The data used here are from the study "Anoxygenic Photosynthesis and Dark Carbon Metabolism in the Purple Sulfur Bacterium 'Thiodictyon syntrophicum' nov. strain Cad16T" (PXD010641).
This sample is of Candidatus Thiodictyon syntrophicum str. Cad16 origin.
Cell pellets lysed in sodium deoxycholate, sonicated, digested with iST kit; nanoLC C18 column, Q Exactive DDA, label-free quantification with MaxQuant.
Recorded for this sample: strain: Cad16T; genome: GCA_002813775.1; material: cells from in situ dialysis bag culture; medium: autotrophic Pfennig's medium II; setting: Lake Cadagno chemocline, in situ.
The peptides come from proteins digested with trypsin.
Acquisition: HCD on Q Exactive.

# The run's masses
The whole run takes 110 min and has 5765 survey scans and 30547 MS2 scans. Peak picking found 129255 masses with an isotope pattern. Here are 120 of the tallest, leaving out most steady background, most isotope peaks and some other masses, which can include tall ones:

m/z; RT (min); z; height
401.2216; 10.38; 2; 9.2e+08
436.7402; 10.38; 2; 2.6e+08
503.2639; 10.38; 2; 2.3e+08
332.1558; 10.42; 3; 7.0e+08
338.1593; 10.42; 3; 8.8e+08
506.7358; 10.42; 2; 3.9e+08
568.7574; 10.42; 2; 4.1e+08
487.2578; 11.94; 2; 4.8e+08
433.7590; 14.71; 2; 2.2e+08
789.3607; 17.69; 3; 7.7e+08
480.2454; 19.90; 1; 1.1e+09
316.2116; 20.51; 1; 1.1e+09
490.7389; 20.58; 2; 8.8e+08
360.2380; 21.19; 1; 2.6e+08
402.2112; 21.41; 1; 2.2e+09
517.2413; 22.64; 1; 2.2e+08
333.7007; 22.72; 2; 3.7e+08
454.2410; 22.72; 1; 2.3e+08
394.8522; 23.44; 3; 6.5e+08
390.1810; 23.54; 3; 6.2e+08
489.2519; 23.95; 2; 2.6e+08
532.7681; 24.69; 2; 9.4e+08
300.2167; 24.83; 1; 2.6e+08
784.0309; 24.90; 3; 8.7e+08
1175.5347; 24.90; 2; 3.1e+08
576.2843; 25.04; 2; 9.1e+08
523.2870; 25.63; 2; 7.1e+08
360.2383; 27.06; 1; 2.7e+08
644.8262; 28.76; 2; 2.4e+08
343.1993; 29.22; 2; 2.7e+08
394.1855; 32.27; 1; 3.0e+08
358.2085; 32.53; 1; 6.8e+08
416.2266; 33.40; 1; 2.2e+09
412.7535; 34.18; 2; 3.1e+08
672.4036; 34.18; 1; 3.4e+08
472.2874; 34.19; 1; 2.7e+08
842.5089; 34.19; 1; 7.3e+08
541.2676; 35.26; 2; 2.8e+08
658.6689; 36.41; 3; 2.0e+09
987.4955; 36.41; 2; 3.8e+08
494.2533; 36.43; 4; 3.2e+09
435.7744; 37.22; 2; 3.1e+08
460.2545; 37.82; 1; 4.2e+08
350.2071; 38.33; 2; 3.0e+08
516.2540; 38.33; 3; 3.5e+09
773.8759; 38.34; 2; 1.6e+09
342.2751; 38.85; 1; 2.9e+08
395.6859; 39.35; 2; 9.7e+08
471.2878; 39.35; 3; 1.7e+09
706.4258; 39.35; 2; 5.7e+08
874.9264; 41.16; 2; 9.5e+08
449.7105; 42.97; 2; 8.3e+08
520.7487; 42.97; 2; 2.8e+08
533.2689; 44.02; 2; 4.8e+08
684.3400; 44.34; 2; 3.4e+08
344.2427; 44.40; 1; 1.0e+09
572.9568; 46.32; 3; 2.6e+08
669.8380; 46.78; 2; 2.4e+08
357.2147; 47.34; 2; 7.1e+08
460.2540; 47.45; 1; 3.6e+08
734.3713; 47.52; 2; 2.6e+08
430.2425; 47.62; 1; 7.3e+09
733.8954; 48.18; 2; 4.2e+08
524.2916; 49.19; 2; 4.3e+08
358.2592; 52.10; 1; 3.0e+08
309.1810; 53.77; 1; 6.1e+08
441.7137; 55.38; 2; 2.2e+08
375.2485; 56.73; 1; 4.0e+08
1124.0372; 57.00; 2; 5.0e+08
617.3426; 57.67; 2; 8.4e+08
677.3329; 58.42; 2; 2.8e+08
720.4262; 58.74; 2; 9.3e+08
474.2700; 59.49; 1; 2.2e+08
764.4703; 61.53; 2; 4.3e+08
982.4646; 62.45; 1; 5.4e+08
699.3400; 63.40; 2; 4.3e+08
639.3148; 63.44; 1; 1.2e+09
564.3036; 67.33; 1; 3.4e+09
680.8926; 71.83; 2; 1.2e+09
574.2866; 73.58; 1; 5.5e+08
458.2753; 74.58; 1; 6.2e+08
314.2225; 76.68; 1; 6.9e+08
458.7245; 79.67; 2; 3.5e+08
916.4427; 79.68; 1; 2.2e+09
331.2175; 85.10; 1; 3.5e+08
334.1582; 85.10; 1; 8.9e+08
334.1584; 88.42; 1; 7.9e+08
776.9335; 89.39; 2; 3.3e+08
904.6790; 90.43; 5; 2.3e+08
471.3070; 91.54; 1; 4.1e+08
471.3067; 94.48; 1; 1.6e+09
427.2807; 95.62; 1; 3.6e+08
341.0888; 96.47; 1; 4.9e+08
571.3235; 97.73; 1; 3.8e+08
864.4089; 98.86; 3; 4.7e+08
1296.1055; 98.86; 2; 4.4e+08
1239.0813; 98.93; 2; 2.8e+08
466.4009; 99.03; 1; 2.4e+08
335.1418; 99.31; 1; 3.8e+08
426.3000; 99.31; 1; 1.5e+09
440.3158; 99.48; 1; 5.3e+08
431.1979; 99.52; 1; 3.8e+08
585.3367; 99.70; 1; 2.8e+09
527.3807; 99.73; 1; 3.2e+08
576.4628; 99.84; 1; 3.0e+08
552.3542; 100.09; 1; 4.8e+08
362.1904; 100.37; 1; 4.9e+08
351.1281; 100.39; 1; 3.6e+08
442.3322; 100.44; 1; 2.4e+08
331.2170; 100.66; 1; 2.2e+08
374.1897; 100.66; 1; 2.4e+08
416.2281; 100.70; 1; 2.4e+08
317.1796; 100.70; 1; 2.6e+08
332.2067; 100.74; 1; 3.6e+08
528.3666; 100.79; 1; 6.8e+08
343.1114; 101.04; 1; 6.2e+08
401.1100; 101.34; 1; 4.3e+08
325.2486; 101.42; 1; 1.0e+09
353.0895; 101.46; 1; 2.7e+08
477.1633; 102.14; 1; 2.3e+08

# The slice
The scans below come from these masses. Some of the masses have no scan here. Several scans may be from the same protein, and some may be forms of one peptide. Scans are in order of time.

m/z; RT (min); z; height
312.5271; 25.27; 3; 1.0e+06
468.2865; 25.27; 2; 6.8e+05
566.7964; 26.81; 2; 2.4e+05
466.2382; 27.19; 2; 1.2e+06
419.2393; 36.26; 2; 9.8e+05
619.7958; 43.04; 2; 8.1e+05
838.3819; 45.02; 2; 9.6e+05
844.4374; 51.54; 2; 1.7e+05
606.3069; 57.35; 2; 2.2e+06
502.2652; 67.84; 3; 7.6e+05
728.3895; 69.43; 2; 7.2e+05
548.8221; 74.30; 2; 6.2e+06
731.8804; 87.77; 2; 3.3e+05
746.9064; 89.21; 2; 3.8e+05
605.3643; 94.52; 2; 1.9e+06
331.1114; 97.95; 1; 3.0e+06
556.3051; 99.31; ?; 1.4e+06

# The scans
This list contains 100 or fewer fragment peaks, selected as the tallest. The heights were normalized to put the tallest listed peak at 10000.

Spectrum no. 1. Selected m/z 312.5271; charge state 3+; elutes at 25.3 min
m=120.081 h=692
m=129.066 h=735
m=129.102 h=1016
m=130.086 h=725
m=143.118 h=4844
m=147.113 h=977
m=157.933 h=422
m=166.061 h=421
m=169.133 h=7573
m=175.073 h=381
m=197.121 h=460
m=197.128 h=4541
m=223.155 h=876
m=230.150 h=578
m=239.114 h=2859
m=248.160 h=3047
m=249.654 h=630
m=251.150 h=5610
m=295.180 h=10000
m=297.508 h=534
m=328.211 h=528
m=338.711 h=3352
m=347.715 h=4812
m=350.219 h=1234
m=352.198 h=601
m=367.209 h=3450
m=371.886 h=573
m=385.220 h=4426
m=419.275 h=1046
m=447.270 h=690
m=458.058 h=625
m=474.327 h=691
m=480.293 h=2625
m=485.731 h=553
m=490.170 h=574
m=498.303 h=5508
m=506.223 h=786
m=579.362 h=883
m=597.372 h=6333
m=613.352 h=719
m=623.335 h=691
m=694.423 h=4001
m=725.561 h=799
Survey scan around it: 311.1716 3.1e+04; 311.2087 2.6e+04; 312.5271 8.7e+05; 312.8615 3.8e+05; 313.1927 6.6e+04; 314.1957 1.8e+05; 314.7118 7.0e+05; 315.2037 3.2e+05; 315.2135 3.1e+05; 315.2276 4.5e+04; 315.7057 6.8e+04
Best hit: AGLPVIHTK, very strong, 99%
Assigned peaks:
129.07: b2
129.10: y1-H2O
130.09: y1-NH3
147.11: y1
169.13: internal PV-CO
197.13: internal PV
223.16: internal IH-CO
230.15: y2-H2O
239.11: internal HT
248.16: y2
249.65: y4²⁺
251.15: internal IH
338.71: y6-H2O²⁺
347.72: y6²⁺
350.22: internal VIH
352.20: internal IHT
367.21: y3-H2O
385.22: y3
447.27: internal PVIH
480.29: y4-H2O
498.30: y4
579.36: y5-H2O
597.37: y5
694.42: y6

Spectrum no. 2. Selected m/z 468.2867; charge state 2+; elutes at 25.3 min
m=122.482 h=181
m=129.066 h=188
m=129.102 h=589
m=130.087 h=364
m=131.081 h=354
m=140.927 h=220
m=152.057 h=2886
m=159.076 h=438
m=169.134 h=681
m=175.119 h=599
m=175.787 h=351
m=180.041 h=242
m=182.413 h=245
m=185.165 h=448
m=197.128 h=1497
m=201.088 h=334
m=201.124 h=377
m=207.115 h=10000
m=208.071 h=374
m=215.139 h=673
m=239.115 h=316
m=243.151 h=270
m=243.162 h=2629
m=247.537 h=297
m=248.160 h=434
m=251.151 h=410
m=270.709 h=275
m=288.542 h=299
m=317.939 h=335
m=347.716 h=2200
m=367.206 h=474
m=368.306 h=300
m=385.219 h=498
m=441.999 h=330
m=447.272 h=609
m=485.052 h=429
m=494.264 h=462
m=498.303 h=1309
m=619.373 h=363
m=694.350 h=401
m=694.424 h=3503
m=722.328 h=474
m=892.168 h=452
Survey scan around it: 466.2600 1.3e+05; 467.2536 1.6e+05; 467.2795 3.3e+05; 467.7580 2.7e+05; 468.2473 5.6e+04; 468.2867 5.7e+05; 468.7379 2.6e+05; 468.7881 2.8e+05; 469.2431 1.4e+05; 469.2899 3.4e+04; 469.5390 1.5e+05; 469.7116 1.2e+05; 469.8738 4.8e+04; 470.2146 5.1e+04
Same neutral mass as scan 1, at another charge and at about the same time. Shared peaks include that scan's b2, y2, y3, y4, y6 and y6²⁺.
Best hit: AGLPVIHTK, very strong, 99%
Assigned peaks:
129.07: b2
129.10: y1-H2O
130.09: y1-NH3
248.16: y2
347.72: y6²⁺
367.21: y3-H2O
385.22: y3
447.27: internal PVIH
498.30: y4
694.42: y6

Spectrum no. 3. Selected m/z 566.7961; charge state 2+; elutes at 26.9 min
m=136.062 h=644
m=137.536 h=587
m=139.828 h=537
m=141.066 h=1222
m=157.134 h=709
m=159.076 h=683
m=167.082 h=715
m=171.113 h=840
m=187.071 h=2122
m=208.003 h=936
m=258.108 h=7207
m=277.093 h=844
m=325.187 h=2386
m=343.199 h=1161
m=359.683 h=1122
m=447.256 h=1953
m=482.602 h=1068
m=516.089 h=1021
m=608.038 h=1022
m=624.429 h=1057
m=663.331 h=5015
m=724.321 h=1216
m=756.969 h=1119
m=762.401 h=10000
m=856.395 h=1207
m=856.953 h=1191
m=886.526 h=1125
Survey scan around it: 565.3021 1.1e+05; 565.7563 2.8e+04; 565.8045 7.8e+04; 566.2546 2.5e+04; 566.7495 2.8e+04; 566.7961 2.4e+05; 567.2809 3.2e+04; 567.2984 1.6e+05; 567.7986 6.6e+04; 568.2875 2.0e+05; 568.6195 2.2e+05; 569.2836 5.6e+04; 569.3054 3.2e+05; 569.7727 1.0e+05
Best hit: ADAIVTDGGSVK, strong, 90%
Assigned peaks:
159.08: a2
187.07: b2
258.11: b3
447.26: y5
663.33: y7
762.40: y8

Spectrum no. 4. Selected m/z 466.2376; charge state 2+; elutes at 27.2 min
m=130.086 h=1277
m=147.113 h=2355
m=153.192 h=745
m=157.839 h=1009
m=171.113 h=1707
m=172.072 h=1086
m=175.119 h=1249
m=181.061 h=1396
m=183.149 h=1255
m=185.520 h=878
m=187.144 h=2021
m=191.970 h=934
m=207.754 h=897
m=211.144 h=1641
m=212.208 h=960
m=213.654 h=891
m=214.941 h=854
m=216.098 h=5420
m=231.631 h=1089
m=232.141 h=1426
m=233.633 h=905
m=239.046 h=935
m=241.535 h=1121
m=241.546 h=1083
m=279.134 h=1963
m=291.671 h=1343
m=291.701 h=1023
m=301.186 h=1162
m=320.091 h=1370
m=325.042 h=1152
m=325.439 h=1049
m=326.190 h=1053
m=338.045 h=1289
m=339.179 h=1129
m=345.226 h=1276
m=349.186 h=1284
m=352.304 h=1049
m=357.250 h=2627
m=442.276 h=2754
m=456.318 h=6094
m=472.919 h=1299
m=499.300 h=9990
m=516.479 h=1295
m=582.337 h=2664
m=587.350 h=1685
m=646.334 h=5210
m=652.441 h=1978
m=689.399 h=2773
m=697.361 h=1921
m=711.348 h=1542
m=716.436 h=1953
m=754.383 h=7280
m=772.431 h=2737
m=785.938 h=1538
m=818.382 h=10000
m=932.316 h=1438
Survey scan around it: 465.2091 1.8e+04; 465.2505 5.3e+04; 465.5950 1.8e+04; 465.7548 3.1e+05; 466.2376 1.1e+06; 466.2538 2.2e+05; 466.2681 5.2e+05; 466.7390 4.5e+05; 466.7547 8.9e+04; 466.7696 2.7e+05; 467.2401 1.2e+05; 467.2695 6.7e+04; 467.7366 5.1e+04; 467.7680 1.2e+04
Best hit: IGDM(ox)GPLGR, very strong, 99%
Assigned peaks:
171.11: b2
175.12: y1
232.14: y2
320.09: internal GDM(ox)
345.23: y3
442.28: y4
499.30: y5
582.34: y6-CH4SO
646.33: y6
697.36: y7-CH4SO
754.38: y8-CH4SO
818.38: y8

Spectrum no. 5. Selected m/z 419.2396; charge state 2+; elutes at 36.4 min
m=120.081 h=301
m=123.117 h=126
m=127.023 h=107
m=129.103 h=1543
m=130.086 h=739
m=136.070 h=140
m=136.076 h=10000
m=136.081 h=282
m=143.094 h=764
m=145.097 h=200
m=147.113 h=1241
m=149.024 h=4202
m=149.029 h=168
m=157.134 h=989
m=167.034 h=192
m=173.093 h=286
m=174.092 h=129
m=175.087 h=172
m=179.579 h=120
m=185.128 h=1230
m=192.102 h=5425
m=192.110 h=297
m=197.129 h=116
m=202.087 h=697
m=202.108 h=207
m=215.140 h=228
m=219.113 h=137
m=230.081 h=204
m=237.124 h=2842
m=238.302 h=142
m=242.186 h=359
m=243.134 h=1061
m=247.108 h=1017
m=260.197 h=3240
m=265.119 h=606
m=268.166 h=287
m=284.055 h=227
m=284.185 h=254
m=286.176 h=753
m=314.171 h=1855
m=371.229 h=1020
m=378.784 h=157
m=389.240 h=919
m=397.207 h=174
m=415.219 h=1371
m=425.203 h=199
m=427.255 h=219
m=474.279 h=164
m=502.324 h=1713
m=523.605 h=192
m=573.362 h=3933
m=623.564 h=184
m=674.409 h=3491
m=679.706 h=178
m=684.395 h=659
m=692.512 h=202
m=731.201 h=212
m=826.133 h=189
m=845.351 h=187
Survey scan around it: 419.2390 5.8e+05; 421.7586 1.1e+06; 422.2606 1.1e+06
Best hit: YTALELK, very strong, 99%
Assigned peaks:
129.10: y1-H2O
130.09: y1-NH3
136.08: imm. Y
145.10: internal TA-CO
147.11: y1
157.13: internal AL-CO
173.09: internal TA
185.13: internal AL
215.14: internal LE-CO
237.12: a2
242.19: y2-H2O
243.13: internal LE
247.11: b2-H2O
260.20: y2
265.12: b2
268.17: internal TAL-H2O
286.18: internal TAL
314.17: internal ALE
371.23: y3-H2O
389.24: y3
415.22: internal TALE
427.26: internal ALEL
502.32: y4
573.36: y5
674.41: y6

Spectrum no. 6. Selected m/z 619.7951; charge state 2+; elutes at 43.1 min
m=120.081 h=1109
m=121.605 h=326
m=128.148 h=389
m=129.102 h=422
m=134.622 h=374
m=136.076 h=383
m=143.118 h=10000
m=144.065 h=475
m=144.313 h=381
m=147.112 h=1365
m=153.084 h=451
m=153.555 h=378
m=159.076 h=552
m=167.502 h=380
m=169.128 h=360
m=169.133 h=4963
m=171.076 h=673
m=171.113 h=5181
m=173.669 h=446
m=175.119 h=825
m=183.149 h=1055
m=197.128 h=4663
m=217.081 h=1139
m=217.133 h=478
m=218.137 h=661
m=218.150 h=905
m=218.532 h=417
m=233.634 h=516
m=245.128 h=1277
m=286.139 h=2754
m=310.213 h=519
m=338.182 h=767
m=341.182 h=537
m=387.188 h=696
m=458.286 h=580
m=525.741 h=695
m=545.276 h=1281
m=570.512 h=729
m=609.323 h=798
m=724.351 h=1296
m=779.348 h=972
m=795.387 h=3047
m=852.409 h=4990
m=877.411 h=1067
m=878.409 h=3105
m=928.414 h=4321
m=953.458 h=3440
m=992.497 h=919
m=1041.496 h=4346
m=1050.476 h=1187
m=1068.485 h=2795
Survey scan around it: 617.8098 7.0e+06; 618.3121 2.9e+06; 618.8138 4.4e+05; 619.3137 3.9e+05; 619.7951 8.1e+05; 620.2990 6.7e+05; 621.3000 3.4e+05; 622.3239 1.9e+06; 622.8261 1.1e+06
Best hit: GLDTGADDYIAK, strong, 90%
Assigned peaks:
129.10: y1-H2O
136.08: imm. Y
143.12: a2
147.11: y1
159.08: internal TG
171.11: b2
217.08: internal DT
218.15: y2
286.14: b3
387.19: b4
525.74: y10-H2O²⁺
609.32: y5
724.35: y6
795.39: y7
852.41: y8
953.46: y9
1050.48: y10-H2O
1068.49: y10

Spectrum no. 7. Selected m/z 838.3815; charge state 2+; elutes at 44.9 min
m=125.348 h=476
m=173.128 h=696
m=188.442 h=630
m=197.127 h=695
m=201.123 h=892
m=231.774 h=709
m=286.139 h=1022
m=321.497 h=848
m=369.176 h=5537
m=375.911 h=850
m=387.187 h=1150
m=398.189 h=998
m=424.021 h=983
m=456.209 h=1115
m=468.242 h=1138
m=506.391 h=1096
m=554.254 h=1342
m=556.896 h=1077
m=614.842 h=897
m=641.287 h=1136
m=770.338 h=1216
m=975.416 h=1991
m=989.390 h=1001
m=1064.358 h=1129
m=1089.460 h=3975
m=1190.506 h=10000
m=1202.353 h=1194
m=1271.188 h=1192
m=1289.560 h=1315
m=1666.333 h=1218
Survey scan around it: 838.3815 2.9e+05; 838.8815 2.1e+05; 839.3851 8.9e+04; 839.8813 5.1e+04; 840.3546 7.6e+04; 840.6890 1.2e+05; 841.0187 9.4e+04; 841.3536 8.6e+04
Best hit: GDLTVTNGNYSYTDR, very strong, 99%
Assigned peaks:
173.13: internal TV-CO
201.12: internal TV
286.14: b3
369.18: b4-H2O
387.19: b4
468.24: b5-H2O
554.25: y4
641.29: y5
975.42: y8
1089.46: y9
1190.51: y10
1289.56: y11

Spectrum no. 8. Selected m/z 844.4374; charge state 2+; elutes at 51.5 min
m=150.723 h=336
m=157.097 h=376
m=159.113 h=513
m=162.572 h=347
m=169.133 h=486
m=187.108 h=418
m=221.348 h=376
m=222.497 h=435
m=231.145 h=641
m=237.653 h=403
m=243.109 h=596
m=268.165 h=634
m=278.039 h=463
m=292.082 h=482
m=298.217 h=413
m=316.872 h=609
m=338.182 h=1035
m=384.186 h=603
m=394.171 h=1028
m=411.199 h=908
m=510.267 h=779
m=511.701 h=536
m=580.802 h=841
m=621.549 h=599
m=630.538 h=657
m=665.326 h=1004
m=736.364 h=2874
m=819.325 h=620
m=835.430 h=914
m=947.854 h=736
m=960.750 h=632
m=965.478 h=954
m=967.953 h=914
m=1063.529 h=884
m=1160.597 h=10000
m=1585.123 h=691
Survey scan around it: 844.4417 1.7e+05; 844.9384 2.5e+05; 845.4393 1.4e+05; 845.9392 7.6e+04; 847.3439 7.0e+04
Best hit: VSVGGQPVEVAPTEYR, strong, 90%
Assigned peaks:
157.10: internal VG
159.11: a2
187.11: b2
243.11: internal GGQ
268.17: b3-H2O
338.18: y2
510.27: b6-H2O
580.80: y10²⁺
665.33: y5
736.36: y6
835.43: y7
1160.60: y10

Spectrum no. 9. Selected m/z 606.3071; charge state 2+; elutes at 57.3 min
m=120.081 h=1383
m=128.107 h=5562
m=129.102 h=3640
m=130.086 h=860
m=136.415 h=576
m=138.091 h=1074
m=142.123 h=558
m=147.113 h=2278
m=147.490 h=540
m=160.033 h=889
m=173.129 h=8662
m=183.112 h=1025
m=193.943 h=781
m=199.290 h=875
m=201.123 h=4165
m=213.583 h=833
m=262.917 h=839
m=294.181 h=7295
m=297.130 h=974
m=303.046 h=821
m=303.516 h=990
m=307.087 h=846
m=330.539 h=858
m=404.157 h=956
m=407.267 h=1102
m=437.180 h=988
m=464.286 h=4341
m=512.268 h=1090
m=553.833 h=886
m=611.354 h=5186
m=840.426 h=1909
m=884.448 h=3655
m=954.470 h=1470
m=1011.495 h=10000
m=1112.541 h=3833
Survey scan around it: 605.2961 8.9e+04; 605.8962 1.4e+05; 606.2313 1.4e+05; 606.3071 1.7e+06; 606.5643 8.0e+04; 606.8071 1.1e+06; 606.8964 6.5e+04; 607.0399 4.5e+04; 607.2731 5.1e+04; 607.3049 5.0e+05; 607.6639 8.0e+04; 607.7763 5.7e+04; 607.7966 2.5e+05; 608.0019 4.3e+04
Best hit: VTGNNDFGLFK, very strong, 99%
Assigned peaks:
120.08: imm. F
129.10: y1-H2O
130.09: y1-NH3
147.11: y1
173.13: a2
183.11: b2-H2O
201.12: b2
294.18: y2
407.27: y3
464.29: y4
611.35: y5
840.43: y7
954.47: y8
1011.50: y9
1112.54: y10

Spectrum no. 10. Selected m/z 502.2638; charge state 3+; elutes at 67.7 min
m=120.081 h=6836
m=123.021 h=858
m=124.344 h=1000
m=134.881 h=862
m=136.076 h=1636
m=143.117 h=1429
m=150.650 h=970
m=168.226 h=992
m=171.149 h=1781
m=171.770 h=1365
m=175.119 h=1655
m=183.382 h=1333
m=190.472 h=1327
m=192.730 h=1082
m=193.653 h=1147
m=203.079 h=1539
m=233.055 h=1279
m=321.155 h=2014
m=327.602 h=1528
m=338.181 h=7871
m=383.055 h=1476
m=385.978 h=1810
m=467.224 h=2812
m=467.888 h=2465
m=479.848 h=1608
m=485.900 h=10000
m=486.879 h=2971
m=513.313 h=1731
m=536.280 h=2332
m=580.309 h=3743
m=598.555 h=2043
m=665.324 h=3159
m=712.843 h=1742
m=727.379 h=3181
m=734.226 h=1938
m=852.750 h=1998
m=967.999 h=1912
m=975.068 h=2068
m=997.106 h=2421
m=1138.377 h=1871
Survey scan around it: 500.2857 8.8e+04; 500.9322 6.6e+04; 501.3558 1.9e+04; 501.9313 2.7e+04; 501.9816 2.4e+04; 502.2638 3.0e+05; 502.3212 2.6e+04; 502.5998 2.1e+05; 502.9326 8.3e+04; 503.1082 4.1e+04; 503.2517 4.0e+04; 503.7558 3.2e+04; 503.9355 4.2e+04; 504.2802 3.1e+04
Best hit: LADHVELFLEYR, very strong, 99%
Assigned peaks:
120.08: imm. F
136.08: imm. Y
175.12: y1
321.16: y2-NH3
338.18: y2
467.22: y3
536.28: b5
580.31: y4
665.32: b6
727.38: y5

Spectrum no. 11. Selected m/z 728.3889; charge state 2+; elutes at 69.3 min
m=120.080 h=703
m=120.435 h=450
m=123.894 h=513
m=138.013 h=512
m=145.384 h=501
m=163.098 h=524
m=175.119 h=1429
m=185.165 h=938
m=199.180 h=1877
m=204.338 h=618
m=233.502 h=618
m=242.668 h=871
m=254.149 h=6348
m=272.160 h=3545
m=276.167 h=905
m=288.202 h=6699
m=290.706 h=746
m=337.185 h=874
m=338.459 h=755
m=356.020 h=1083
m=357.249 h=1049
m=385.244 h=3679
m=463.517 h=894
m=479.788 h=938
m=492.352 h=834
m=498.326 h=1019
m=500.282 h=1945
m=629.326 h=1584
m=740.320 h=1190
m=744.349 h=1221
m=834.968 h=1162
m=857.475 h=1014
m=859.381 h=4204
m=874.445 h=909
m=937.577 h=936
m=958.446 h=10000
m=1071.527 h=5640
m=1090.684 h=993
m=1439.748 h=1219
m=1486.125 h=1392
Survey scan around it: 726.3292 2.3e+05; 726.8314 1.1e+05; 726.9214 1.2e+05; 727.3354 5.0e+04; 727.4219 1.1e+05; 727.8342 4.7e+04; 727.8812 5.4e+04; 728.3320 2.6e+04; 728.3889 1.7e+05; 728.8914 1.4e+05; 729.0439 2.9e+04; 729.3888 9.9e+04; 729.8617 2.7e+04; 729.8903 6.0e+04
Best hit: ASILIVDDEPDIR, very strong, 99%
Assigned peaks:
175.12: y1
254.15: b3-H2O
272.16: b3
288.20: y2
357.25: a4
385.24: b4
498.33: b5
500.28: y4
629.33: y5
744.35: y6
859.38: y7
958.45: y8
1071.53: y9

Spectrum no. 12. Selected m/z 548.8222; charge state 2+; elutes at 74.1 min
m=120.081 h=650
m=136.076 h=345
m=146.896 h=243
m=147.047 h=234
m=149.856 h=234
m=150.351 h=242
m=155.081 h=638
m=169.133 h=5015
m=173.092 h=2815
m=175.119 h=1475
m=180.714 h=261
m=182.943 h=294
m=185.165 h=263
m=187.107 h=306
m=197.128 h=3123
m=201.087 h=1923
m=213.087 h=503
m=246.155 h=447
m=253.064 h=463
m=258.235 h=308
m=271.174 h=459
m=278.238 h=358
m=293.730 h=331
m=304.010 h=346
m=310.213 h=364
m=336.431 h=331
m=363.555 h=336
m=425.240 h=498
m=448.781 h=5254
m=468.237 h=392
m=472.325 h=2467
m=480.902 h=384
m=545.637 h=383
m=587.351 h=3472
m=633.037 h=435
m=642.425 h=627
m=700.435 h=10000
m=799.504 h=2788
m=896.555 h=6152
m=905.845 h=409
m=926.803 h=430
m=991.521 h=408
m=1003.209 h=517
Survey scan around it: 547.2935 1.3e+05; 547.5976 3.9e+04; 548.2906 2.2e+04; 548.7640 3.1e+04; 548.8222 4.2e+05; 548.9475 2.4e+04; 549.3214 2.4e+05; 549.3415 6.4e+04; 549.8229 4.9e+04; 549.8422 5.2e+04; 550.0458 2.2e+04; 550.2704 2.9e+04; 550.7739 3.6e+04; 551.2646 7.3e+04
Best hit: AEPVLDLLAR, very strong, 99%
Assigned peaks:
169.13: internal PV-CO
173.09: a2
175.12: y1
197.13: internal PV
201.09: b2
246.16: y2
310.21: internal PVL
425.24: internal PVLD
448.78: y8²⁺
472.33: y4
587.35: y5
700.44: y6
799.50: y7
896.56: y8

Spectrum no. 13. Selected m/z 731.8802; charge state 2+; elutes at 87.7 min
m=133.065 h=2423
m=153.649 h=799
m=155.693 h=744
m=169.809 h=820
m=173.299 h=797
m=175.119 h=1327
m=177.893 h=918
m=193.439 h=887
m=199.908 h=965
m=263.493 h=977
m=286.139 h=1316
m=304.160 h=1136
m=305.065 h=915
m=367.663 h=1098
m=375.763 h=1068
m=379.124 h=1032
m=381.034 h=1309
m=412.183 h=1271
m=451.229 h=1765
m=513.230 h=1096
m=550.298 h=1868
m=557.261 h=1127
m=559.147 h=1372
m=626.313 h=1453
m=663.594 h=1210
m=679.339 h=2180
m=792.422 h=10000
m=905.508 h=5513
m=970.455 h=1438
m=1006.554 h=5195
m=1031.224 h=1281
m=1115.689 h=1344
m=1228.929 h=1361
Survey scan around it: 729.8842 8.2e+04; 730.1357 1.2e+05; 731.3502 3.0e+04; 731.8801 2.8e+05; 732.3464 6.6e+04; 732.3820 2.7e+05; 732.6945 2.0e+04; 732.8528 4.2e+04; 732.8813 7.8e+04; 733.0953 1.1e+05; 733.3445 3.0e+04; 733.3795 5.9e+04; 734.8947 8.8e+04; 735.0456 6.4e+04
Best hit: LGDGNTLLEVFER, very strong, 99%
Assigned peaks:
175.12: y1
286.14: b3
304.16: y2
451.23: y3
550.30: y4
679.34: y5
792.42: y6
905.51: y7
1006.55: y8

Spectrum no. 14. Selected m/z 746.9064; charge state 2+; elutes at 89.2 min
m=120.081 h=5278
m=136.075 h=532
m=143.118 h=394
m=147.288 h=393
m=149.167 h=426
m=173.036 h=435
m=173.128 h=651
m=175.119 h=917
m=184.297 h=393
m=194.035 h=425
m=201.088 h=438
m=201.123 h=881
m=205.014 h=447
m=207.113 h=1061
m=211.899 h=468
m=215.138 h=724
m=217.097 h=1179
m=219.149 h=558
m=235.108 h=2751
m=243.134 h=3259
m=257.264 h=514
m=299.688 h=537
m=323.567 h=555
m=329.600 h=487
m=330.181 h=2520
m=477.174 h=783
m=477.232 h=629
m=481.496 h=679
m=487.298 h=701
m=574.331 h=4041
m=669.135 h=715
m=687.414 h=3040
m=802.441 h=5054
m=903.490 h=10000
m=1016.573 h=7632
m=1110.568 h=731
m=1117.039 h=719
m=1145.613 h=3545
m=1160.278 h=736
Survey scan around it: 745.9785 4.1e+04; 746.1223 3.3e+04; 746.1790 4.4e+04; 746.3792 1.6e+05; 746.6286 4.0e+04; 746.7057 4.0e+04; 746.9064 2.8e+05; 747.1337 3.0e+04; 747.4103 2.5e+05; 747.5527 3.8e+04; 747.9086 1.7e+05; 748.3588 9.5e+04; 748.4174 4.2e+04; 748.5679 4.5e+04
Best hit: FSIELTDLSQAIR, very strong, 99%
Assigned peaks:
120.08: imm. F
173.13: internal SI-CO
175.12: y1
201.12: internal SI
207.11: a2
215.14: internal LT
217.10: b2-H2O
235.11: b2
243.13: internal IE
330.18: b3-H2O
477.23: b4
487.30: y4
574.33: y5
687.41: y6
802.44: y7
903.49: y8
1016.57: y9
1145.61: y10

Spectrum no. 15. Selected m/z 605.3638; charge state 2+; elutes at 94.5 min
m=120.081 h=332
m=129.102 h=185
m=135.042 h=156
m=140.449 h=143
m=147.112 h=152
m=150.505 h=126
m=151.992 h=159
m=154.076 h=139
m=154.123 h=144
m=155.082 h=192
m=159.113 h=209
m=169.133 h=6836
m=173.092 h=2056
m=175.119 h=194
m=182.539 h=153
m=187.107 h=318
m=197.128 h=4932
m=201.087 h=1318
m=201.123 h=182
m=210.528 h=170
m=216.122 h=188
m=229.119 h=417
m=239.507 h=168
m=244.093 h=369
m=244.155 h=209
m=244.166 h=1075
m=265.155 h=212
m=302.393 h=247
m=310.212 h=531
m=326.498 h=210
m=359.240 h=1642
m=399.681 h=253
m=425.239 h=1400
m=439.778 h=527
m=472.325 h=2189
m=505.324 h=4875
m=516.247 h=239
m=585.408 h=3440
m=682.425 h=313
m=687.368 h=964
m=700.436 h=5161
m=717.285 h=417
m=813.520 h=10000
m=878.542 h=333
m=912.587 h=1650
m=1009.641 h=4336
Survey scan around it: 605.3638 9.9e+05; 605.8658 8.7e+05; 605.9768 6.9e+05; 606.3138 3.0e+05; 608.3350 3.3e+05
Compared with scan 12, this peptide measures about 113.08 Da heavier. The peaks in common include that scan's b2. Shifted by that mass: scan 12's y2 to 359.24 (y3 here), y4 to 585.41 (y5 here), y5 to 700.44 (y6 here), y6 to 813.52 (y7 here), y7 to 912.59 (y8 here).
Best hit: AEPVLDLLARL, very strong, 99%
Assigned peaks:
169.13: internal PV-CO
173.09: a2
197.13: internal PV
201.09: b2
201.12: internal LD-CO
229.12: internal LD
310.21: internal PVL
359.24: y3
425.24: internal PVLD
472.33: y4
505.32: y9²⁺
585.41: y5
682.43: y6-H2O
700.44: y6
813.52: y7
912.59: y8
1009.64: y9

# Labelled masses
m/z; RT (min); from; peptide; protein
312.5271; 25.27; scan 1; AGLPVIHTK; Cysteine hydrolase (A0A2K8UC47)
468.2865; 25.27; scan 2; AGLPVIHTK; Cysteine hydrolase (A0A2K8UC47)
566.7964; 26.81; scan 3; ADAIVTDGGSVK; prephenate dehydrogenase (A0A2K8UC00)
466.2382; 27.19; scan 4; IGDM(ox)GPLGR; Cysteine hydrolase (A0A2K8UC47)
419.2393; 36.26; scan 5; YTALELK; Outer membrane protein beta-barrel domain-containing protein (A0A2K8U4A3)
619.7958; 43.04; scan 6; GLDTGADDYIAK; Phosphate regulon transcriptional regulatory protein PhoB (A0A2K8U7A1)
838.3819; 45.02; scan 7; GDLTVTNGNYSYTDR; Outer membrane protein beta-barrel domain-containing protein (A0A2K8U4A3)
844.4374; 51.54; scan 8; VSVGGQPVEVAPTEYR; Phosphate regulon transcriptional regulatory protein PhoB (A0A2K8U7A1)
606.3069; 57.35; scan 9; VTGNNDFGLFK; Outer membrane protein beta-barrel domain-containing protein (A0A2K8U4A3)
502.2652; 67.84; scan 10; LADHVELFLEYR; Outer membrane protein beta-barrel domain-containing protein (A0A2K8U4A3)
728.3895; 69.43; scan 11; ASILIVDDEPDIR; Phosphate regulon transcriptional regulatory protein PhoB (A0A2K8U7A1)
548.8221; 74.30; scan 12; AEPVLDLLAR; Cysteine hydrolase (A0A2K8UC47)
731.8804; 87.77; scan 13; LGDGNTLLEVFER; prephenate dehydrogenase (A0A2K8UC00)
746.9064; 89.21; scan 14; FSIELTDLSQAIR; prephenate dehydrogenase (A0A2K8UC00)
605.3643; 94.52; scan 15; AEPVLDLLARL; Cysteine hydrolase (A0A2K8UC47)
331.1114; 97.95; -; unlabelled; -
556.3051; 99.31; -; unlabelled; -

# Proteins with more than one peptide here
- Scans 1, 2, 4, 12 and 15: 4 peptides of Cysteine hydrolase (THSYN_20640, A0A2K8UC47, Candidatus Thiodictyon). These scans cover residues 63-71, 95-103 and 212-222 of its 222 residues.
- Scans 3, 13 and 14: 3 peptides of prephenate dehydrogenase (THSYN_20665, A0A2K8UC00, Candidatus Thiodictyon). These scans cover residues 88-99 and 250-275 of its 301 residues.
- Scans 5, 7, 9 and 10: 4 peptides of Outer membrane protein beta-barrel domain-containing protein (THSYN_04135, A0A2K8U4A3, Candidatus Thiodictyon). These scans cover residues 155-199 of its 206 residues.
- Scans 6, 8 and 11: 3 peptides of Phosphate regulon transcriptional regulatory protein PhoB (THSYN_10270, A0A2K8U7A1, Candidatus Thiodictyon). These scans cover residues 2-14, 93-104 and 145-160 of its 228 residues.